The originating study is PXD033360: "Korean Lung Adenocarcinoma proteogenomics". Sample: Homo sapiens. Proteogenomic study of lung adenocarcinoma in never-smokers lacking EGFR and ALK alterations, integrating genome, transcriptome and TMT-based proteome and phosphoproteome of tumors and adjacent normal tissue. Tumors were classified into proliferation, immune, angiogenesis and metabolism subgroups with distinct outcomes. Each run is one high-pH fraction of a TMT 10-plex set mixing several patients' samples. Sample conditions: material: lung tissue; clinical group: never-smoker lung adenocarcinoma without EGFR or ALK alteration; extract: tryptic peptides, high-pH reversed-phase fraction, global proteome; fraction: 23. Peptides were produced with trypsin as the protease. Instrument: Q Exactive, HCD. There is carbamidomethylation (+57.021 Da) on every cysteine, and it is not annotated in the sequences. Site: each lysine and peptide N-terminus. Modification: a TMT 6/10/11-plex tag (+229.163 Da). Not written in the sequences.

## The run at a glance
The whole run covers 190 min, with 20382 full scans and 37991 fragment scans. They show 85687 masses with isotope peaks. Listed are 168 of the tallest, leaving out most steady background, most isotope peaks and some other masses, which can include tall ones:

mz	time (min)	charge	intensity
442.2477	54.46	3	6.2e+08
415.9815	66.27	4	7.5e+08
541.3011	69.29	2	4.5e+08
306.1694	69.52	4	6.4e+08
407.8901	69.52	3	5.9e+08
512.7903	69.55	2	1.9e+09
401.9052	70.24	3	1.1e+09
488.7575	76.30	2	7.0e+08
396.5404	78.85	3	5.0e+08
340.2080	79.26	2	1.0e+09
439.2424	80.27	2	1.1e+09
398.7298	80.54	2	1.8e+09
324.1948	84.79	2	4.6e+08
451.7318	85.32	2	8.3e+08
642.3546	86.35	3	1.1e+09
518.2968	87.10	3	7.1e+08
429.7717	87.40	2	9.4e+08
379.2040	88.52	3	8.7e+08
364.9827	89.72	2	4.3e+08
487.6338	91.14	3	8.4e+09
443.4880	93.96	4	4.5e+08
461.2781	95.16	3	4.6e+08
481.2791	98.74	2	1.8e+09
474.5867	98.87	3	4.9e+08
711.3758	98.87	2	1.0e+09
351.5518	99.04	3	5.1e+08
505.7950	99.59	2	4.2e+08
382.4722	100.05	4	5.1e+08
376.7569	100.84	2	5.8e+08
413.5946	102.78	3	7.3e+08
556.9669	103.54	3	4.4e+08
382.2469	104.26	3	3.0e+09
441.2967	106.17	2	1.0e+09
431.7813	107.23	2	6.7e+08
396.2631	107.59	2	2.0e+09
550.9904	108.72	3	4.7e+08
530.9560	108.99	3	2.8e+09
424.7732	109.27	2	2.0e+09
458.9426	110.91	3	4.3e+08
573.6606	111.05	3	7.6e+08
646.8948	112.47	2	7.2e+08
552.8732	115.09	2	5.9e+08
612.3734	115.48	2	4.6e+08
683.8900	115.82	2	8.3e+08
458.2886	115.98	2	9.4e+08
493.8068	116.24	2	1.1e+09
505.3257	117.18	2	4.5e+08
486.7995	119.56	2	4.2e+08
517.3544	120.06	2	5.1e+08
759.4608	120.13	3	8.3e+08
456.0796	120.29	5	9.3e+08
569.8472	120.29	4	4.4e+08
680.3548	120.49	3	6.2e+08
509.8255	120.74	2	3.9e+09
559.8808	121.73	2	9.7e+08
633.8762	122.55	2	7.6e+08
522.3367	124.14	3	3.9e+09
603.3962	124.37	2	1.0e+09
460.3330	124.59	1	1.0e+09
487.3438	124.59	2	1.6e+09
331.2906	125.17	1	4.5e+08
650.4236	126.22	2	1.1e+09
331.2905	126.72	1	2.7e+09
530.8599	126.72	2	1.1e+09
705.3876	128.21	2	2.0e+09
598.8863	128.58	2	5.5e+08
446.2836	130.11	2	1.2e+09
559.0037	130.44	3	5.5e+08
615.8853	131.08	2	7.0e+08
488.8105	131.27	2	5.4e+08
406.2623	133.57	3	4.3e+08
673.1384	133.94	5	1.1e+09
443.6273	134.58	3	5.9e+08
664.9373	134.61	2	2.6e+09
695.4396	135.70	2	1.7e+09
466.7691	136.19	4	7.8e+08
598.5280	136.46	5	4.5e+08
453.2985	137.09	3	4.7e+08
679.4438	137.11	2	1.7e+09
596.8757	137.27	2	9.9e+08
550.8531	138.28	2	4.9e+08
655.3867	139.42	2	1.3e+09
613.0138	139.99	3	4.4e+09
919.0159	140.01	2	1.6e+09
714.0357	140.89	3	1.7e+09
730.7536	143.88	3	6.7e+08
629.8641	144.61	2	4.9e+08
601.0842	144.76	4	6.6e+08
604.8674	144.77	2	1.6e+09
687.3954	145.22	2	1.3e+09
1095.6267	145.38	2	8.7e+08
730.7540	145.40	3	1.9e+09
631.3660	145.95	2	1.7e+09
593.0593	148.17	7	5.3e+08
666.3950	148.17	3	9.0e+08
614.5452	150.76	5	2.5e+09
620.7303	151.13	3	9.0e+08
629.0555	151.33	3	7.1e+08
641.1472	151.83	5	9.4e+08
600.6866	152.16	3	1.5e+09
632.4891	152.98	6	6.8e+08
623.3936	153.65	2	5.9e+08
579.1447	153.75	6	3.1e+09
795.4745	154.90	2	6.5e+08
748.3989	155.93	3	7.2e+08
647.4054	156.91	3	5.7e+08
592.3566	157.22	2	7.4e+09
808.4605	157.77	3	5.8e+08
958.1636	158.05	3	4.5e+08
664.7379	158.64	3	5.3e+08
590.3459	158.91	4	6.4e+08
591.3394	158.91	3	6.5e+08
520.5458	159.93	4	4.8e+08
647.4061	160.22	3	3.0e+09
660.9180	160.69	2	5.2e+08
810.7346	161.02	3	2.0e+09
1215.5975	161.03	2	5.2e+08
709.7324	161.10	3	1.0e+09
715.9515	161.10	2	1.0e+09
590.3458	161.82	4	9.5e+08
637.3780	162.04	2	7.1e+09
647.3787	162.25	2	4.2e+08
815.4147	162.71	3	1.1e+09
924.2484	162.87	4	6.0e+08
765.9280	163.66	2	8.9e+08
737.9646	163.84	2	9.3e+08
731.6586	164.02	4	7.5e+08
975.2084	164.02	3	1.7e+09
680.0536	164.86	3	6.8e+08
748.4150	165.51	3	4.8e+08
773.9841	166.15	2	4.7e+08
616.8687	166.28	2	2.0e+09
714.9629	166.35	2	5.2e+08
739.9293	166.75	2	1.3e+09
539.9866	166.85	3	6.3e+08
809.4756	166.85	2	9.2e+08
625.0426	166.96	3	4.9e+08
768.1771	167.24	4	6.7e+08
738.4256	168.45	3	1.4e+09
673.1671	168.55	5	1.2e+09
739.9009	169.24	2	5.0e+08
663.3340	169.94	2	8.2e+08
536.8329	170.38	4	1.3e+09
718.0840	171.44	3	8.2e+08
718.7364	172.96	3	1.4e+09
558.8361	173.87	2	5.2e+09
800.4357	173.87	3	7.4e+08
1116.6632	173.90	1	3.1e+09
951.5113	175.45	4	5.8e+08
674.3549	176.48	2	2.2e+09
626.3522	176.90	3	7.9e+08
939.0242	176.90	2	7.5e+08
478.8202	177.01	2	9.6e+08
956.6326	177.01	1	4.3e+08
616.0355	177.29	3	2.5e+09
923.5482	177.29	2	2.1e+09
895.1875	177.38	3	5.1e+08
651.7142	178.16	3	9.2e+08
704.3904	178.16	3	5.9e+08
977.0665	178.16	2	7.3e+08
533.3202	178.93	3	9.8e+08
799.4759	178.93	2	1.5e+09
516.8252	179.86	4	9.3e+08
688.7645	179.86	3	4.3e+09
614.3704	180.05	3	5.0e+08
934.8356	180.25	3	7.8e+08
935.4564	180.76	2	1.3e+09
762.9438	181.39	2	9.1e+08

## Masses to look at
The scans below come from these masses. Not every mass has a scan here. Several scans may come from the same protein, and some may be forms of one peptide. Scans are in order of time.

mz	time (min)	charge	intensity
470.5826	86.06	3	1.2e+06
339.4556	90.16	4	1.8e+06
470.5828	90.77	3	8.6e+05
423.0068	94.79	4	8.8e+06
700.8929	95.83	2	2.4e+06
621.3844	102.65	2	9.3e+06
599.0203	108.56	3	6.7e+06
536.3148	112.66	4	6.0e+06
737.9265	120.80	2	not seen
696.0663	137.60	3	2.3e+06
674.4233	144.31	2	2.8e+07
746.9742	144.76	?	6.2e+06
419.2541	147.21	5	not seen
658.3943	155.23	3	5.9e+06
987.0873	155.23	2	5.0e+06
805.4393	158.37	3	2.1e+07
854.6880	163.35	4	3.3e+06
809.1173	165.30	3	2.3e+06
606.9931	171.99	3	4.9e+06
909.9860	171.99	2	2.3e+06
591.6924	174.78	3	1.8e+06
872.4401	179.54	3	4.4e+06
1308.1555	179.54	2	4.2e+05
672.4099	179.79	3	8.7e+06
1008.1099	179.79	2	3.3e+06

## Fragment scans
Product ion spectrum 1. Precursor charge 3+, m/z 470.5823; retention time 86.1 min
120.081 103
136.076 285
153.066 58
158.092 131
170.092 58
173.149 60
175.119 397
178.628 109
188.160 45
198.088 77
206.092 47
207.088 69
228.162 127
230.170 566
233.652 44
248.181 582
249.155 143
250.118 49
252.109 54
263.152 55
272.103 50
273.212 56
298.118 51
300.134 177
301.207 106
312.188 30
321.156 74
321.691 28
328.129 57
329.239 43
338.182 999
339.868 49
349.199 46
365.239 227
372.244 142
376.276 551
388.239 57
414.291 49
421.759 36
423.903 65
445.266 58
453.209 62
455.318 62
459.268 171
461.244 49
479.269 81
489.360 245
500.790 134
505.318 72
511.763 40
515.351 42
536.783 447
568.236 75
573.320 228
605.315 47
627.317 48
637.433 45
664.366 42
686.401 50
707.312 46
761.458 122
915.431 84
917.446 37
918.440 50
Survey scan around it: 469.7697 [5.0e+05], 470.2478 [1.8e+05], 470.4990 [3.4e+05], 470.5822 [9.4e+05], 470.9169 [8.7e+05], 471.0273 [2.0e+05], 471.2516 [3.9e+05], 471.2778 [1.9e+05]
Labelled peaks: y_2 338.182; intact tag 230.170; b_8++ 536.783; y_1 175.119; imm Y 136.076; b_4 573.320; b_2 372.244; y_1-NH3 158.092; b_1 301.207; b_7++ 479.269; y_4 568.236; y_2-NH3 321.156; y_3 453.209; a_1 273.212; b_5 686.401; y_5-NH3 707.312; b_6++ 421.759
Peptide call: AASNLRDN[Deamidated]YR [high]
Source protein: Protein disulfide-isomerase A3 (PDIA3, P30101)

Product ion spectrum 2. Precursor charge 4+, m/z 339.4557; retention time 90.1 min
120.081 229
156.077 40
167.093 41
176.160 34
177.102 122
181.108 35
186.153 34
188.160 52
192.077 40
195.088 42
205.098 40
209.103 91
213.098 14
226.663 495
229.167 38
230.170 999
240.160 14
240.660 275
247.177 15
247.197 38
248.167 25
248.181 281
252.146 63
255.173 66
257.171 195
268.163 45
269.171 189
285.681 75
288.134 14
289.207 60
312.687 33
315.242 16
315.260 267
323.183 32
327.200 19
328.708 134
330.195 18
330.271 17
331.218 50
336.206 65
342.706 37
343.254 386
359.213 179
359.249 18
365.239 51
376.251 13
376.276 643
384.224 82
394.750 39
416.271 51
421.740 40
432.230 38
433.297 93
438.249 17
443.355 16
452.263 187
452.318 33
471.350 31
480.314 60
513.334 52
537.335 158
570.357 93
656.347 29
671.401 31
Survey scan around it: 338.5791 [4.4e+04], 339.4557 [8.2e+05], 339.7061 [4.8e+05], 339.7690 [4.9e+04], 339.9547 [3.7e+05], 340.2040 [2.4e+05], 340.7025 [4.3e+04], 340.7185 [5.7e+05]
Labelled peaks: intact tag 230.170; y_1 376.276; b_1 343.254; b_2++ 240.660; a_1 315.260; imm F 120.081; y_2++ 257.171; b_3++ 269.171; b_3 537.335; internal GF-CO 177.102; y_3 570.357; b_5-H2O++ 384.224; y_3++ 285.681; y_4++ 336.206; b_2 480.314; y_2 513.334; internal HG 195.088; internal HG-CO 167.093; b_6++ 421.740; internal GF 205.098; b_4++ 342.706; a_2 452.318; y_4 671.401; y_4-H2O++ 327.200; y_1-NH3 359.249; y_6++ 438.249
Peptide call: LHGFTGHK [high]
Source protein: Spermatogenesis-associated protein 20 (SPATA20, Q8TB22)

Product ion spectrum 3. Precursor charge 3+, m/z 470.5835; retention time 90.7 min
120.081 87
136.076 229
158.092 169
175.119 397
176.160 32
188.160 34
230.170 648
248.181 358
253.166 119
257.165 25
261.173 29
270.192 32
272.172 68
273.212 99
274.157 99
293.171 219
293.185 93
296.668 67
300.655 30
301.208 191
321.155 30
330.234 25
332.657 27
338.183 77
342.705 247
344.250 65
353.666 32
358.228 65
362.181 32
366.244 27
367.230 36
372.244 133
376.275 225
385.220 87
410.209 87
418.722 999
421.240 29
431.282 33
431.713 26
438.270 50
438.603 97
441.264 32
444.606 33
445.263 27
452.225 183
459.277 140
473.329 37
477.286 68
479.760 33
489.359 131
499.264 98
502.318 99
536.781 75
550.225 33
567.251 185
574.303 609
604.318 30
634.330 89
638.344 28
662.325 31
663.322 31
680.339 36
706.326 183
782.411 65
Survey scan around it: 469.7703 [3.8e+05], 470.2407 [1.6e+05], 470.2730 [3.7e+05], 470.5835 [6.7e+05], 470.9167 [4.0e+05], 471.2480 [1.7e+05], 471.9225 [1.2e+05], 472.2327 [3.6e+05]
The same precursor as scan 1, but 5 min later. A modification may sit on another residue here, which would move the fragments between the two sites. Shared peaks include scan 1's b_1, b_2, b_8++, y_1 and y_2.
Labelled peaks: y_6++ 418.722; intact tag 230.170; b_4 574.303; y_1 175.119; imm Y 136.076; b_1 301.208; y_4 567.251; y_5-NH3 706.326; y_3 452.225; y_1-NH3 158.092; b_3 459.277; b_2 372.244; a_1 273.212; internal LRDN 499.264; y_6-NH3++ 410.209; internal N[Deamidated]LR 385.220; y_2 338.183; b_8++ 536.781; a_2 344.250; b_7++ 479.760; y_4-NH3 550.225; a_3 431.282; internal LR 270.192; y_5-NH3++ 353.666; b_3-H2O 441.264; y_5++ 362.181; y_2-NH3 321.155
Peptide call: AASN[Deamidated]LRDNYR [high]
Source protein: Protein disulfide-isomerase A3 (PDIA3, P30101)

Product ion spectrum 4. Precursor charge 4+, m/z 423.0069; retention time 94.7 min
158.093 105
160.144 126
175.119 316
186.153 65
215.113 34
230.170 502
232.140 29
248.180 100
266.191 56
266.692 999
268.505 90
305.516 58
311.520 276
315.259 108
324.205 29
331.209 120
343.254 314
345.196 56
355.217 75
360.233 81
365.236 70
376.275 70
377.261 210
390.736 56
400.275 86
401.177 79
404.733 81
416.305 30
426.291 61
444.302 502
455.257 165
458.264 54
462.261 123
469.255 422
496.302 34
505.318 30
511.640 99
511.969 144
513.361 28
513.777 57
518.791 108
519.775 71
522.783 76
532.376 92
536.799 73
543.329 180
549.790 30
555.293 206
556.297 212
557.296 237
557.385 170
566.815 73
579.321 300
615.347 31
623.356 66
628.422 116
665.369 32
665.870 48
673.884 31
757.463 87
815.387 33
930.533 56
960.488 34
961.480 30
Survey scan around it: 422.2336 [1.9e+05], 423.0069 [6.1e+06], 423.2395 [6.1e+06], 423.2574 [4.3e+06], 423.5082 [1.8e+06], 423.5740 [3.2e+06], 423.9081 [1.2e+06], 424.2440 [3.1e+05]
Labelled peaks: y_2++ 266.692; intact tag 230.170; b_2 444.302; y_1 175.119; b_1 343.254; b_8++ 579.321; y_5+++ 311.520; b_3 557.385; b_4 628.422; a_1 315.259; y_1-NH3 158.093; y_2 532.376; y_4+++ 268.505; b_5 757.463; internal ERD 401.177; y_6-NH3++ 522.783; y_7++ 566.815; y_8++ 623.356; b_2-H2O 426.291; y_5-NH3++ 458.264; y_9-NH3++ isotope 665.870; y_9-NH3++ 665.369; y_9++ 673.884; a_2 416.305; y_3++ 324.205
Peptide call: LTIAEERDKR [high]
Source protein: Small ribosomal subunit protein eS4, X isoform (RPS4X, P62701) (or a close relative)

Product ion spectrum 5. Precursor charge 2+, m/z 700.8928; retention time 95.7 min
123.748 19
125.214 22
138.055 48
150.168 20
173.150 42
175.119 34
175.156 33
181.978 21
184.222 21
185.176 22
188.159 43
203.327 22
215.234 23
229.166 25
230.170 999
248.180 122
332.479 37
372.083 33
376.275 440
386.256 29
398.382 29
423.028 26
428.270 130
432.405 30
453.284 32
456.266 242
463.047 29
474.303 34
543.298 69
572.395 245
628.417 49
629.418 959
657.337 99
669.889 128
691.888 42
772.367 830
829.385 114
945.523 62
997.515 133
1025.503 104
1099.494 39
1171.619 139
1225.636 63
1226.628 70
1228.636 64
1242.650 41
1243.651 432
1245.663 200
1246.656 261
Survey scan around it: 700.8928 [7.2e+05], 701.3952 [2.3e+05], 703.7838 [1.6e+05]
Labelled peaks: intact tag 230.170; y_4 629.418; b_5 772.367; y_1 376.275; y_3 572.395; b_2 456.266; a_8 997.515; a_2 428.270; b_6 829.385; b_8 1025.503; b_4 657.337; b_3 543.298; y_7 945.523; prec-H2O++ 691.888
Peptide call: PESNDGPVK [high]
Source protein: Protein disulfide-isomerase A3 (PDIA3, P30101)

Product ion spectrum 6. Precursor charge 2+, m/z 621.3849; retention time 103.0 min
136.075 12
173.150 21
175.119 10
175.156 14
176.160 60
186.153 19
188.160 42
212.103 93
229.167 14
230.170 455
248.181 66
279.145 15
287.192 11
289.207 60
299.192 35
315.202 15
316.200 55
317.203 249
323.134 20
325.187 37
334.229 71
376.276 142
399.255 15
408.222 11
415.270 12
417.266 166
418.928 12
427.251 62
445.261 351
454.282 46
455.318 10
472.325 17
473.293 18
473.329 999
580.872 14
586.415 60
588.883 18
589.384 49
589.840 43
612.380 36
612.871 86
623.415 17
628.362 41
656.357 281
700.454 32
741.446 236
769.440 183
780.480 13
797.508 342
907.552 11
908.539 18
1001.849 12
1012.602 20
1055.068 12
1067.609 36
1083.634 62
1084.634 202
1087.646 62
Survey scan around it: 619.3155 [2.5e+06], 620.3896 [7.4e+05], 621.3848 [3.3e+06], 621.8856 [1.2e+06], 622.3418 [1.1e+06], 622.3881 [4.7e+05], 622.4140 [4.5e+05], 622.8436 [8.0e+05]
Labelled peaks: y_2 473.329; intact tag 230.170; b_2 445.261; y_5 797.508; b_4 656.357; b_1 317.203; a_5 741.446; b_5 769.440; a_2 417.266; y_1 376.276; internal PN 212.103; prec-NH3++ 612.871; b_2-H2O 427.251; y_3 586.415; a_1 289.207; a_4 628.362; internal PNI 325.187; prec-H2O++ 612.380; y_4 700.454; y_6-NH3 908.539; y_5++ 399.255; y_5-NH3 780.480; y_2-H2O 455.318
Peptide call: SQPNIPK [high]
Source protein: 7-dehydrocholesterol reductase (DHCR7, Q9UBM7)

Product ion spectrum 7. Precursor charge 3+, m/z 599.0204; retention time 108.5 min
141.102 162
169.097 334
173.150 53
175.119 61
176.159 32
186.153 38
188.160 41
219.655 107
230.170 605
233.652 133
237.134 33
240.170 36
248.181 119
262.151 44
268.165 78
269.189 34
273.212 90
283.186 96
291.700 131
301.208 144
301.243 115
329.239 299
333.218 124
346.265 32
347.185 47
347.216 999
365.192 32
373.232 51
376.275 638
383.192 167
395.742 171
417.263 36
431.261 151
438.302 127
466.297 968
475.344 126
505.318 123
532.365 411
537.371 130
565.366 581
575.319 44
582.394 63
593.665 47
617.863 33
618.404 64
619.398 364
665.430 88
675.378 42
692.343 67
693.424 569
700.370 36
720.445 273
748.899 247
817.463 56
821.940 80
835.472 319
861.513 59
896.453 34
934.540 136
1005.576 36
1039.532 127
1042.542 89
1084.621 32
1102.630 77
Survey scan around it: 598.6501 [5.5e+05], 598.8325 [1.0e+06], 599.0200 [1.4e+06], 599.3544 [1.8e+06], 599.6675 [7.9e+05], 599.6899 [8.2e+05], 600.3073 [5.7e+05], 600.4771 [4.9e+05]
Labelled peaks: b_4++ 347.216; b_2 466.297; y_1 376.275; intact tag 230.170; b_3 565.366; b_4 693.424; y_3 532.365; y_4 619.398; internal PA 169.097; y_6 835.472; b_1 329.239; y_5 720.445; b_5++ 395.742; internal PAVD 383.192; internal PA-CO 141.102; b_6++ 431.261; y_7 934.540; b_2++ 233.652; a_3 537.371; a_2 438.302; y_2 475.344; a_1 301.243; b_3++ 283.186; a_4 665.430; internal PAV 268.165; y_9 1102.630; b_6 861.513; y_6-H2O 817.463; y_8 1005.576; internal HV 237.134; internal HVQ 365.192; y_9-H2O 1084.621
Peptide call: VHVQPAVDTSGVK [high]
Source protein: Filamin-C (FLNC, Q14315)

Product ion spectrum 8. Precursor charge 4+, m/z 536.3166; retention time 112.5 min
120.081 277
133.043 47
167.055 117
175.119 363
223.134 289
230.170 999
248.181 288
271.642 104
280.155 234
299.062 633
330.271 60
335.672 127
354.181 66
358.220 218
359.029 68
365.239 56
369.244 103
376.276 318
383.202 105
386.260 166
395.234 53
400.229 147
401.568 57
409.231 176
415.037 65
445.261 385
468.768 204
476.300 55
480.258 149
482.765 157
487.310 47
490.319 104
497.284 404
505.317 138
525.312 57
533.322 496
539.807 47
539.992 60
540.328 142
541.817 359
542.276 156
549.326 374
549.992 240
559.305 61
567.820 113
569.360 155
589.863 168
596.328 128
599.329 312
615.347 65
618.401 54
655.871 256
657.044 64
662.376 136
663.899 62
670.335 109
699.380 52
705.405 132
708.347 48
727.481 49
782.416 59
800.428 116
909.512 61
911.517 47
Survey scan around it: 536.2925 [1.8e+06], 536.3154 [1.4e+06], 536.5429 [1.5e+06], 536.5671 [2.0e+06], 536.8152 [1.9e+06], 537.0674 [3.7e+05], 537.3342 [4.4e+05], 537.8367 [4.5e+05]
Labelled peaks: intact tag 230.170; y_8++ 533.322; y_4 497.284; b_11+++ 549.326; y_1 175.119; imm F 120.081; b_5++ 409.231; y_9++ 589.863; b_6++ 482.765; internal GGPK 569.360; y_4-NH3 480.258; y_3 400.229; y_11-NH3++ 705.405; b_9++ 596.328; b_5-NH3 800.428; b_8++ 567.820; y_3-NH3 383.202; b_8-NH3++ 559.305; y_6++ 476.300; b_4-NH3 699.380; imm C(cam) 133.043
Peptide call: RLCGTFLGGPKPPQR [high]
Source protein: Cathepsin B (CTSB, P07858)

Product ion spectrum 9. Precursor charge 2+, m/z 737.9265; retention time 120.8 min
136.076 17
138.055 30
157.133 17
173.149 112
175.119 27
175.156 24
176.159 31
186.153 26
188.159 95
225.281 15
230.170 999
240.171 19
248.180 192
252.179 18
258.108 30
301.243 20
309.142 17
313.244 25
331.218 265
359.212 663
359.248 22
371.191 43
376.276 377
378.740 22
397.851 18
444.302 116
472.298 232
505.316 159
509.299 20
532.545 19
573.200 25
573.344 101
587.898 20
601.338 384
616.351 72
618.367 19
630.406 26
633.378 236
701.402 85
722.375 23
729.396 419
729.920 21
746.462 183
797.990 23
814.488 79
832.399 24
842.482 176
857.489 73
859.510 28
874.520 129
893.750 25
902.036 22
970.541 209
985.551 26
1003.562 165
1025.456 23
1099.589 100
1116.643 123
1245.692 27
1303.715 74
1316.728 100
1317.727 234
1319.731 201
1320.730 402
Labelled peaks: intact tag 230.170; b_1 359.212; b_4 729.396; b_3 601.338; y_1 376.276; a_1 331.218; y_3 633.378; b_2 472.298; b_6 970.541; y_4 746.462; b_5 842.482; y_6 1003.562; y_2 505.316; y_5 874.520; y_7 1116.643; a_2 444.302; a_3 573.344; b_7 1099.589; a_4 701.402; a_5 814.488; y_5-NH3 857.489; y_3-NH3 616.351; internal IEQ 371.191; internal EQ 258.108; y_6-H2O 985.551; y_1-NH3 359.248
Peptide call: EIEQLQEK [high]
Source protein: Protein MIS12 homolog (MIS12, Q9H081)

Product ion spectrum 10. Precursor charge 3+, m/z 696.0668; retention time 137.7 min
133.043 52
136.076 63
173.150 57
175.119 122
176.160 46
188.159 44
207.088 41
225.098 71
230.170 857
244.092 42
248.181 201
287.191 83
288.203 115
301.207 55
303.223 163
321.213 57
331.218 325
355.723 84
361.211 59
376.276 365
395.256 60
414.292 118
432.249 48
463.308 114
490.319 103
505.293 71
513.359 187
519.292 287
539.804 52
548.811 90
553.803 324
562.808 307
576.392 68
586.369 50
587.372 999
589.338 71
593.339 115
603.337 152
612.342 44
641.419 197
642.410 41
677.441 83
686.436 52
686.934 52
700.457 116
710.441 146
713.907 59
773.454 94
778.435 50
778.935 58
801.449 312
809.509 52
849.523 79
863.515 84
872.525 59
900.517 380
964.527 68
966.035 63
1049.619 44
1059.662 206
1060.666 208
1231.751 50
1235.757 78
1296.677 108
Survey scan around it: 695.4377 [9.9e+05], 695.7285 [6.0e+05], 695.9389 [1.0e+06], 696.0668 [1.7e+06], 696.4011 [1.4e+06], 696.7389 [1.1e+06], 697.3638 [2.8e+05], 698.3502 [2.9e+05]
Labelled peaks: y_3 587.372; intact tag 230.170; b_6 900.517; y_1 376.276; b_8-H2O++ 553.803; b_5 801.449; b_8++ 562.808; b_7++ 519.292; b_4 641.419; b_3 513.359; b_9-H2O++ 603.337; b_2 414.292; y_4 700.457; y_2 490.319; a_5 773.454; y_5 863.515; internal HS 225.098; imm Y 136.076; a_6 872.525; b_1 301.207; imm C(cam) 133.043; y_7 1049.619; b_9++ 612.342; internal HS-H2O 207.088
Peptide call: ALVQCVHSVYIPNK [high]
Source protein: Spermatogenesis-associated protein 20 (SPATA20, Q8TB22)
Probable second peptide in the scan: TPLTATLSK [z=2] - y_2 463.308; y_3 576.392; y_4 677.441; y_6 849.523; y_8 1059.662

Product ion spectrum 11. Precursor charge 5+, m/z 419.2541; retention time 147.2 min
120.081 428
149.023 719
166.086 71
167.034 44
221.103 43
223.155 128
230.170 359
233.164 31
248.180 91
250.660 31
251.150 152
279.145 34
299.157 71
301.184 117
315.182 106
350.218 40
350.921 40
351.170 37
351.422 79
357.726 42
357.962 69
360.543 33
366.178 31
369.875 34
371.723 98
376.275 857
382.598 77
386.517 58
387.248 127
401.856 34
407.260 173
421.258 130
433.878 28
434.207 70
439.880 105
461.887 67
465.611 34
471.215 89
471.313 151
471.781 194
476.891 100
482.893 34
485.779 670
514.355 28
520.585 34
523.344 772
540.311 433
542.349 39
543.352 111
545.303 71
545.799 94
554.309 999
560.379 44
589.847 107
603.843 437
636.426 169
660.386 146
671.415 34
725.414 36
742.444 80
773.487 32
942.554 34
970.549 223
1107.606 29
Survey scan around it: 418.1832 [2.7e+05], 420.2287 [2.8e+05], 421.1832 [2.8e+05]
Labelled peaks: b_7++ 554.309; y_1 376.275; y_2 523.344; b_6++ 485.779; b_8++ 603.843; imm F 120.081; intact tag 230.170; b_6 970.549; y_3 636.426; internal IH 251.150; b_9++ 660.386; b_5++ 421.258; internal IH-CO 223.155; y_4++ 387.248; b_3++ 315.182; b_4++ 371.723; b_7-NH3++ 545.799; b_4 742.444; b_7-H2O++ 545.303; internal HVI 350.218; b_4-NH3 725.414; b_7+++ 369.875; a_6 942.554; y_4 773.487; b_2++ 250.660; internal VEH 366.178; b_7 1107.606
Peptide call: NREIVEHVIHLFK [high]
Source protein: Hydroxylysine kinase (HYKK, A2RU49)

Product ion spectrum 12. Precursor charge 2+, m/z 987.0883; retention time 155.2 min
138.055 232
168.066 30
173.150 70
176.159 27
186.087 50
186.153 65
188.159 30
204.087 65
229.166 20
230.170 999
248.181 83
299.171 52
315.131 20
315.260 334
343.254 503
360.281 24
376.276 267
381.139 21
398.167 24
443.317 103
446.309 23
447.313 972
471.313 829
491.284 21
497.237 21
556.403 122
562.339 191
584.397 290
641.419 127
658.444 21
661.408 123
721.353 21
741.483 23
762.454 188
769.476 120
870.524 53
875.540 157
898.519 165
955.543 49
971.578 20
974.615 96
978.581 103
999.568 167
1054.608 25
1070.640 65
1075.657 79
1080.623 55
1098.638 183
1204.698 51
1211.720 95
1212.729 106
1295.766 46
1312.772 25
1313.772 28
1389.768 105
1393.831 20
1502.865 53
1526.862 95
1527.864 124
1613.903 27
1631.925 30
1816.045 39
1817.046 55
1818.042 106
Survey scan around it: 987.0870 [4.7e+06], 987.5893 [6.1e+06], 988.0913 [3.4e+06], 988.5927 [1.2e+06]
Labelled peaks: intact tag 230.170; y_2 447.313; b_2 471.313; b_1 343.254; a_1 315.260; b_3 584.397; y_1 376.276; y_3 562.339; y_5 762.454; b_8 1098.638; b_7 999.568; b_6 898.519; y_6 875.540; b_4 641.419; b_12 isotope 1527.864; y_4 661.408; a_3 556.403; b_5 769.476; b_9 isotope 1212.729; y_11 1389.768; prec-NH3++ 978.581; a_2 443.317; y_7 974.615; b_12 1526.862; b_9 1211.720; y_8 1075.657; a_8 1070.640; b_8-H2O 1080.623; y_12 1502.865; a_6 870.524; internal QIG 299.171; y_9 1204.698; internal GQ 186.087; b_10 isotope 1313.772; y_13-NH3 1613.903; b_10 1312.772; a_5 741.483; internal GQE 315.131; a_7 971.578; b_11-H2O 1393.831
Peptide call: IQIGQETVITVDAK [high]
Source protein: Filamin-C (FLNC, Q14315)

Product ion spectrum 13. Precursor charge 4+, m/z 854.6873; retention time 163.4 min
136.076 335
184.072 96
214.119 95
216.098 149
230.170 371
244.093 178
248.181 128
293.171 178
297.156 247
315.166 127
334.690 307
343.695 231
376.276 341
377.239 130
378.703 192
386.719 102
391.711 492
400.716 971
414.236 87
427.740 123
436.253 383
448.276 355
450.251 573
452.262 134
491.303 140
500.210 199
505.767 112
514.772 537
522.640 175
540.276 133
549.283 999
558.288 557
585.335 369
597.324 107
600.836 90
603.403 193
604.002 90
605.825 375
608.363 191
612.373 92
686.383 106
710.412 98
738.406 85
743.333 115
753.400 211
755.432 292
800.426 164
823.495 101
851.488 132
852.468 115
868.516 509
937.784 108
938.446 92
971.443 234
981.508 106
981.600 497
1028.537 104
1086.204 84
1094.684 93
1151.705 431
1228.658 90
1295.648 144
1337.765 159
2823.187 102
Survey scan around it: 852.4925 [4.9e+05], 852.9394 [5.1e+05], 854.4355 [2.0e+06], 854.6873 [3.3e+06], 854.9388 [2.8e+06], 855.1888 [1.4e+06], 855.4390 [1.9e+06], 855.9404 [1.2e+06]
Labelled peaks: b_8-H2O++ 549.283; b_5++ 400.716; b_6++ 450.251; b_8++ 558.288; b_7++ 514.772; b_5-H2O++ 391.711; b_9-H2O++ 605.825; intact tag 230.170; b_3 585.335; b_2 448.276; imm Y 136.076; b_4-H2O++ 334.690; internal TNV-H2O 297.156; b_4++ 343.695; internal NE 244.093; b_3++ 293.171; b_5 800.426; internal TN 216.098; y_7-H2O 851.488; b_1 377.239; internal TNV 315.166; y_7-NH3 852.468; b_7-H2O++ 505.767; b_4 686.383; b_7 1028.537; internal NV 214.119; b_9 1228.658; internal SLVN 414.236; y_6-H2O 738.406
Peptide call: FAHTNVESLVNEYDDNGEGIILFRPSHL [fairly high]
Source protein: Protein disulfide-isomerase A3 (PDIA3, P30101)

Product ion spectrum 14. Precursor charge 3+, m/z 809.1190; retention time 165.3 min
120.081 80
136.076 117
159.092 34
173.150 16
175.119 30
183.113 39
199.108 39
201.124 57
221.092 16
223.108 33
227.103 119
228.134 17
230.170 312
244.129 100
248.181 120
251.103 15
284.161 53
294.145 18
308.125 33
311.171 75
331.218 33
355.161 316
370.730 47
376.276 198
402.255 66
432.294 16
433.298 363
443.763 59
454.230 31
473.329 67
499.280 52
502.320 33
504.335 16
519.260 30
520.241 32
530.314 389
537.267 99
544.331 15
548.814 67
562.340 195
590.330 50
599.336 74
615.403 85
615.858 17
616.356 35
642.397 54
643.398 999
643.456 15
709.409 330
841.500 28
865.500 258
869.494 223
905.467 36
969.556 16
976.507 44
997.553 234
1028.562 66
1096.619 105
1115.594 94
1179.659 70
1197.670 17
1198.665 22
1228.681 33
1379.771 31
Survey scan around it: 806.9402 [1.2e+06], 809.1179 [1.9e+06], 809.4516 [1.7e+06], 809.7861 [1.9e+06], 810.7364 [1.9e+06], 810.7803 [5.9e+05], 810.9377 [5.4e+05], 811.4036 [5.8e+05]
Labelled peaks: b_4 643.398; b_3 530.314; y_2 433.298; y_4 709.409; internal PEQ 355.161; intact tag 230.170; y_6 865.500; b_7 997.553; b_6 869.494; y_1 376.276; y_3 562.340; internal PE 227.103; imm Y 136.076; b_8 1096.619; y_8 1115.594; a_4 615.403; imm F 120.081; b_9-H2O 1179.659; b_2 402.255; y_7 1028.562; internal VT 201.124; internal VT-H2O 183.113; internal PE-CO 199.108; a_3 502.320; internal SYG 308.125; y_9 1228.681; internal SY-CO 223.108; b_1 331.218; internal PEQV 454.230; b_11-H2O 1379.771; a_6 841.500; b_9 isotope 1198.665; internal QV 228.134; b_9 1197.670; internal YG 221.092; a_7 969.556; internal SY 251.103; y_3-H2O 544.331
Peptide call: TAQLPEQVTLSYGVFEGK [high]
Source protein: Beta-1,3-N-acetylglucosaminyltransferase manic fringe (MFNG, O00587)

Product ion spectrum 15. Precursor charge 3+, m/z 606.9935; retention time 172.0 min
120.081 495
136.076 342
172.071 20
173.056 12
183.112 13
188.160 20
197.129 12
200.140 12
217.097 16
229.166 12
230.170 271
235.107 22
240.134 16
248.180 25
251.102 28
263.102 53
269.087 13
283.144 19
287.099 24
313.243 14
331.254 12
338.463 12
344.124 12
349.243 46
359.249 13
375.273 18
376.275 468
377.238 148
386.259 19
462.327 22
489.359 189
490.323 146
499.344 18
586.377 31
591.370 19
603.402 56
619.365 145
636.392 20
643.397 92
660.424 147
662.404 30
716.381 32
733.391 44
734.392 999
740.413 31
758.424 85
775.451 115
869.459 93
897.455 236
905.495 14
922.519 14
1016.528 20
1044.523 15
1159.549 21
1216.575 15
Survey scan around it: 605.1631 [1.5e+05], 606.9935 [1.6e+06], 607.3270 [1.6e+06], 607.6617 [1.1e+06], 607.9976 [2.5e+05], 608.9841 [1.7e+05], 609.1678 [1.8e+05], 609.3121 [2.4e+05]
Labelled peaks: b_4 734.392; imm F 120.081; y_1 376.275; imm Y 136.076; intact tag 230.170; b_5 897.455; y_2 489.359; b_1 377.238; y_4 660.424; b_2 490.323; b_3 619.365; y_5 775.451; a_5 869.459; y_4-NH3 643.397; y_5-NH3 758.424; y_3 603.402; internal FD 263.102; a_1 349.243; b_4-H2O 716.381; y_3-NH3 586.377; internal DGN 287.099; a_2 462.327; internal FD-CO 235.107; b_7 1159.549; internal GN 172.071; a_6 1016.528; a_3 591.370; b_8 1216.575; b_6 1044.523; y_6-NH3 905.495; y_6 922.519; y_1-NH3 359.249; internal DG 173.056
Peptide call: FLQ[Deamidated]DYFDGNLK [high]
Source protein: Protein disulfide-isomerase A3 (PDIA3, P30101)

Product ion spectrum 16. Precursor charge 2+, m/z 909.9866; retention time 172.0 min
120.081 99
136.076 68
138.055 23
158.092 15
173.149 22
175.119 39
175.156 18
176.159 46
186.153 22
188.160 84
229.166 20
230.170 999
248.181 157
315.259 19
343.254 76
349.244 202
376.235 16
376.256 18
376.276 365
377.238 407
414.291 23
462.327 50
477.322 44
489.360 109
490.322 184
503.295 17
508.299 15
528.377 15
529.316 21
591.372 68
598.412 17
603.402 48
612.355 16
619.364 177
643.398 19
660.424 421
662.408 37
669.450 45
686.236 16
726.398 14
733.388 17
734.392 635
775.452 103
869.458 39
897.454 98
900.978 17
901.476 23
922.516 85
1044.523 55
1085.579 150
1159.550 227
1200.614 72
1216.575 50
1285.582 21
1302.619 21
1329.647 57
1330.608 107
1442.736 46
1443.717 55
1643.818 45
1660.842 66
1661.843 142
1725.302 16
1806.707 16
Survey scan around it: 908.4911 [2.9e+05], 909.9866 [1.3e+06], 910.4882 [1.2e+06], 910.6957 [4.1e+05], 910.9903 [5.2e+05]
Same neutral mass as scan 15, at another charge and at about the same time. The peaks in common include scan 15's b_7, b_8, y_1, y_2, y_3, y_4, y_5 and y_6.
Labelled peaks: intact tag 230.170; b_4 734.392; y_4 660.424; b_1 377.238; y_1 376.276; b_7 1159.550; a_1 349.244; b_2 490.322; b_3 619.364; y_7 1085.579; y_2 489.360; b_9 1330.608; y_5 775.452; imm F 120.081; b_5 897.454; y_6 922.516; y_8 1200.614; imm Y 136.076; a_3 591.372; y_9 1329.647; b_6 1044.523; a_2 462.327; b_8 1216.575; y_3 603.402; y_10 1442.736; a_5 869.458; prec-NH3++ 901.476; a_9 1302.619; y_4-NH3 643.398; prec-H2O++ 900.978
Peptide call: FLQ[Deamidated]DYFDGNLK [high]
Source protein: Protein disulfide-isomerase A3 (PDIA3, P30101)

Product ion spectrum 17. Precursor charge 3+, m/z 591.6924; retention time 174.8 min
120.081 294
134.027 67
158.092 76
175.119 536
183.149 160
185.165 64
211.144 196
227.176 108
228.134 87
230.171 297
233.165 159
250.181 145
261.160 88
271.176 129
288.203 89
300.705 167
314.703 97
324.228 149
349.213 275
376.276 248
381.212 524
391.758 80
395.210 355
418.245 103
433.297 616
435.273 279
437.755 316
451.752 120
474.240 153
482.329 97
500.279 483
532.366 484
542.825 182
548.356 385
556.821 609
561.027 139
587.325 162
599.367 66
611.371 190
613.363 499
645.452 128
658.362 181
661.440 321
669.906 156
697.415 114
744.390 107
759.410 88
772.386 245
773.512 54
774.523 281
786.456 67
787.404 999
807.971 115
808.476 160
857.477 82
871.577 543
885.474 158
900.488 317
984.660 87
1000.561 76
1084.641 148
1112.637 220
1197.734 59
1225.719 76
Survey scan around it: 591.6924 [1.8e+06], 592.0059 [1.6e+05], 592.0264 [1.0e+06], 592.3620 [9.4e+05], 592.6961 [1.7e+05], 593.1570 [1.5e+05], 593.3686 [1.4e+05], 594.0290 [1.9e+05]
Labelled peaks: -
Peptide call: unassigned

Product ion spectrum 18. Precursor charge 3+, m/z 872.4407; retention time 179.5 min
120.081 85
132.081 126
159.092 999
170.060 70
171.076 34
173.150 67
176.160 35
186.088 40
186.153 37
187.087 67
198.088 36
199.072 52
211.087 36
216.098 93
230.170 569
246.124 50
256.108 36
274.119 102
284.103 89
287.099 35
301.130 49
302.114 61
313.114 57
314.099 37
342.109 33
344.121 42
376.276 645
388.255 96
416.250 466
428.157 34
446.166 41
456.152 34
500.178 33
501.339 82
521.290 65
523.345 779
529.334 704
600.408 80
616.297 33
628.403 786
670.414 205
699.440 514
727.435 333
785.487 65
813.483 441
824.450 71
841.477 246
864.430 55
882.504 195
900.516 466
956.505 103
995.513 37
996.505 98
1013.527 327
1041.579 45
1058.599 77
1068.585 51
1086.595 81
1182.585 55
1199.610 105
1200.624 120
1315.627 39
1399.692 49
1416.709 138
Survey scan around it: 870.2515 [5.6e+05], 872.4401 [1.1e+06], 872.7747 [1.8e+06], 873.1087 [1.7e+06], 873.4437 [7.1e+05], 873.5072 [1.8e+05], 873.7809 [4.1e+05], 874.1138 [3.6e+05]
Labelled peaks: imm W 159.092; b_3 628.403; y_2 523.345; b_2 529.334; y_1 376.276; intact tag 230.170; b_4 699.440; b_1 416.250; b_6 900.516; b_5 813.483; y_4 727.435; y_7 1013.527; y_5 841.477; y_3 670.414; b_6-H2O 882.504; b_10 1416.709; y_8 1199.610; y_6 956.505; internal SW 274.119; y_7-NH3 996.505; a_1 388.255; internal NT 216.098; imm F 120.081; a_2 501.339; b_7 1086.595; a_3 600.408; a_7 1058.599; y_5-NH3 824.450; a_5 785.487; internal DW 302.114; y_8-NH3 1182.585; b_7-H2O 1068.585; internal SW-CO 246.124; internal WN 301.130; b_10-NH3 1399.692; internal GDNG 344.121; internal AN 186.088; y_7-H2O 995.513; internal NT-H2O 198.088; internal SW-H2O 256.108; internal GDN 287.099
Peptide call: WLVANSWNTDWGDNGFFK [high]
Source protein: Cathepsin B (CTSB, P07858)

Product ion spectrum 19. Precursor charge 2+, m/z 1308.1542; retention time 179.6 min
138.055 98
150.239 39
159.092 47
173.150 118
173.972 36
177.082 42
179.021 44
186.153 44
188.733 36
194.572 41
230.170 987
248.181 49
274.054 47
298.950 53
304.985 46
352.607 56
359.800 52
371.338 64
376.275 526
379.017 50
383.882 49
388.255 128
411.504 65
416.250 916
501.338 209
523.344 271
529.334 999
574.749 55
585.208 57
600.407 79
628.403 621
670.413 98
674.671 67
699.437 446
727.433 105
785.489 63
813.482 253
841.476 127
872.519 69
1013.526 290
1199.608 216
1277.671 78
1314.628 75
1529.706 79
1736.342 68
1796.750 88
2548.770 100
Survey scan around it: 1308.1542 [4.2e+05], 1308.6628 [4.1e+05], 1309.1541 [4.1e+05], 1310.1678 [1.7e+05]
Same neutral mass as scan 18, in a different charge state and at about the same time. Recurring here: that scan's b_5, y_1, y_2, y_3, y_4, y_5, y_7 and y_8.
Labelled peaks: b_2 529.334; intact tag 230.170; b_1 416.250; b_3 628.403; y_1 376.275; b_4 699.437; y_7 1013.526; y_2 523.344; b_5 813.482; y_8 1199.608; a_2 501.338; a_1 388.255; y_5 841.476; y_4 727.433; y_3 670.413; a_3 600.407; y_9 1314.628; a_5 785.489; imm W 159.092
Peptide call: WLVANSWNTDWGDNGFFK [high]
Source protein: Cathepsin B (CTSB, P07858)

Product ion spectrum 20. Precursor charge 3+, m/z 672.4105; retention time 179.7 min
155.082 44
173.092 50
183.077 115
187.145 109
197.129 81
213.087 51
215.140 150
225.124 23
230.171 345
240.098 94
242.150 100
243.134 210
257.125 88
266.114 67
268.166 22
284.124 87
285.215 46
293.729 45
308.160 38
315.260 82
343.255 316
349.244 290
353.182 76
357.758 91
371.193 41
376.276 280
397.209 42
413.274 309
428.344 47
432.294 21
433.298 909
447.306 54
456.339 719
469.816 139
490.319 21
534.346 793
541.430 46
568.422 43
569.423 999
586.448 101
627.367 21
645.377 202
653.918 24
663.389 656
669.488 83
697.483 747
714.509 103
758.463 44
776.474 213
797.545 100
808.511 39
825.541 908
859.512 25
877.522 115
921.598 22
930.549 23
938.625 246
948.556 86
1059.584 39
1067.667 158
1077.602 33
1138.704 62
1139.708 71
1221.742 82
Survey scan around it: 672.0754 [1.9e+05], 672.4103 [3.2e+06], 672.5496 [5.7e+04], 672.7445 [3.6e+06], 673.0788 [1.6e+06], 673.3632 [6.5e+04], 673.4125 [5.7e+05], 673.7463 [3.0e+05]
Labelled peaks: b_3 569.423; y_2 433.298; b_5 825.541; y_3 534.346; b_4 697.483; b_2 456.339; y_4 663.389; intact tag 230.171; b_1 343.255; y_1 376.276; b_6 938.625; y_5 776.474; internal LE 243.134; y_4-H2O 645.377; b_7 1067.667; internal TL 215.140; y_6 877.522; internal TL-CO 187.145; internal LQ 242.150; a_5 797.545; internal QQ 257.125; y_7 948.556; a_4 669.488; a_1 315.260; b_9-H2O 1221.742; internal TL-H2O 197.129; internal QLE-H2O 353.182; b_8 isotope 1139.708; b_8 1138.704; internal AT 173.092; a_2 428.344; a_3 541.430; internal AT-H2O 155.082; y_5-H2O 758.463; internal QLE 371.193; b_5-NH3 808.511; y_8-H2O 1059.584; y_8 1077.602; y_6-H2O 859.512; internal LE-H2O 225.124; y_7-H2O 930.549; b_6-NH3 921.598
Peptide call: LLLQQLEATLETGK [high]
Source protein: N-alpha-acetyltransferase 25, NatB auxiliary subunit (NAA25, Q14CX7)

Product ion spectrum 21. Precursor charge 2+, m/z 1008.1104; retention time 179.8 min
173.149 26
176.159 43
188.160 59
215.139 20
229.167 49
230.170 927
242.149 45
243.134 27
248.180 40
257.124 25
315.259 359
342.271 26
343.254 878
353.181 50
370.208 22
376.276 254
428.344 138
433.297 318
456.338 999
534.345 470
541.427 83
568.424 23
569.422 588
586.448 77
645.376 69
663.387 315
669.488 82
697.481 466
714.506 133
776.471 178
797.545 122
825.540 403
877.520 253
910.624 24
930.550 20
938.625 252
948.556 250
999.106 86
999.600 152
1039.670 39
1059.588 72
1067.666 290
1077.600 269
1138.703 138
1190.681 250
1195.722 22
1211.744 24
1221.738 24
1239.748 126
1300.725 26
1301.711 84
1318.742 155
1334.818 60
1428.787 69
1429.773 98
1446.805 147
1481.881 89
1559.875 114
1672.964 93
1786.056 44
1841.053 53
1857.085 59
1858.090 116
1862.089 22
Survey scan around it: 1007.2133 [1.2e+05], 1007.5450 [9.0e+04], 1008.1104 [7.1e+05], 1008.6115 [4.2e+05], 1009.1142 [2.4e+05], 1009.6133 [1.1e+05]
The same neutral mass as scan 20, at another charge and at about the same time. Shared peaks include scan 20's y_1, y_2, y_3, y_4, y_5, y_6, y_7 and y_8.
Labelled peaks: b_2 456.338; intact tag 230.170; b_1 343.254; b_3 569.422; y_3 534.345; b_4 697.481; b_5 825.540; a_1 315.259; y_2 433.297; y_4 663.387; b_7 1067.666; y_8 1077.600; y_1 376.276; y_6 877.520; b_6 938.625; y_7 948.556; y_9 1190.681; y_5 776.471; y_10 1318.742; prec-NH3++ 999.600; y_11 1446.805; b_8 1138.703; a_2 428.344; b_9 1239.748; a_5 797.545; y_12 1559.875; y_11-NH3 1429.773; y_13 1672.964; b_11 1481.881; prec-H2O++ 999.106; y_10-NH3 1301.711; a_3 541.427; a_4 669.488; y_8-H2O 1059.588; y_4-H2O 645.376; y_11-H2O 1428.787; b_10-H2O 1334.818; internal LQ 242.149; a_7 1039.670; internal LE 243.134; y_10-H2O 1300.725; internal QQ 257.124; a_6 910.624; b_9-H2O 1221.738; internal LQQ 370.208; internal TL 215.139; y_7-H2O 930.550
Peptide call: LLLQQLEATLETGK [high]
Source protein: N-alpha-acetyltransferase 25, NatB auxiliary subunit (NAA25, Q14CX7)

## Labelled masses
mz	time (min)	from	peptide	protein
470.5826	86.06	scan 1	AASNLRDN[Deamidated]YR	PDIA3
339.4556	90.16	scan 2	LHGFTGHK	SPATA20
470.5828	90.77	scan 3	AASN[Deamidated]LRDNYR	PDIA3
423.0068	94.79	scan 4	LTIAEERDKR	RPS4X (or a close relative)
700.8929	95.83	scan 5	PESNDGPVK	PDIA3
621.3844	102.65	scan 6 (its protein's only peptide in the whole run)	SQPNIPK	DHCR7 (rests on one peptide)
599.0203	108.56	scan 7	VHVQPAVDTSGVK	FLNC
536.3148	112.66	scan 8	RLCGTFLGGPKPPQR	CTSB
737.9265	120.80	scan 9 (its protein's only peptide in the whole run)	EIEQLQEK	MIS12 (rests on one peptide)
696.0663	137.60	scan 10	ALVQCVHSVYIPNK	SPATA20
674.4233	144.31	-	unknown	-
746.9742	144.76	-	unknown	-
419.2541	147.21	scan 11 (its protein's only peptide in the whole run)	NREIVEHVIHLFK	HYKK (rests on one peptide)
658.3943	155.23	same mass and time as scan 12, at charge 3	IQIGQETVITVDAK	FLNC
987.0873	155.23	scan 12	IQIGQETVITVDAK	FLNC
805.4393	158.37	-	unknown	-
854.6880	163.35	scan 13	FAHTNVESLVNEYDDNGEGIILFRPSHL	PDIA3
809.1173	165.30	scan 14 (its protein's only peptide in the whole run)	TAQLPEQVTLSYGVFEGK	MFNG (rests on one peptide)
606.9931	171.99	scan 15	FLQ[Deamidated]DYFDGNLK	PDIA3
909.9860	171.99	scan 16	FLQ[Deamidated]DYFDGNLK	PDIA3
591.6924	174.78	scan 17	unknown	-
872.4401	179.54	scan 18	WLVANSWNTDWGDNGFFK	CTSB
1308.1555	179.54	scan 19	WLVANSWNTDWGDNGFFK	CTSB
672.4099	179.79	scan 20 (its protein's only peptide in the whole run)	LLLQQLEATLETGK	NAA25 (rests on one peptide)
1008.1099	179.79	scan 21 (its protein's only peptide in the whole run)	LLLQQLEATLETGK	NAA25 (rests on one peptide)

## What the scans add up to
- Scans 1, 3, 5, 13, 15 and 16: 4 peptides of Protein disulfide-isomerase A3 (PDIA3, P30101). These scans cover residues 174-211, 352-362 and 371-379 of its 505 residues.
- Scans 2 and 10: 2 peptides of Spermatogenesis-associated protein 20 (SPATA20, Q8TB22). These scans cover residues 656-663 and 717-730 of its 786 residues.
- Scans 7 and 12: 2 peptides of Filamin-C (FLNC, Q14315). These scans cover residues 1242-1254 and 1658-1671 of its 2725 residues.
- Scans 8, 18 and 19: 2 peptides of Cathepsin B (CTSB, P07858). These scans cover residues 57-71 and 294-311 of its 339 residues.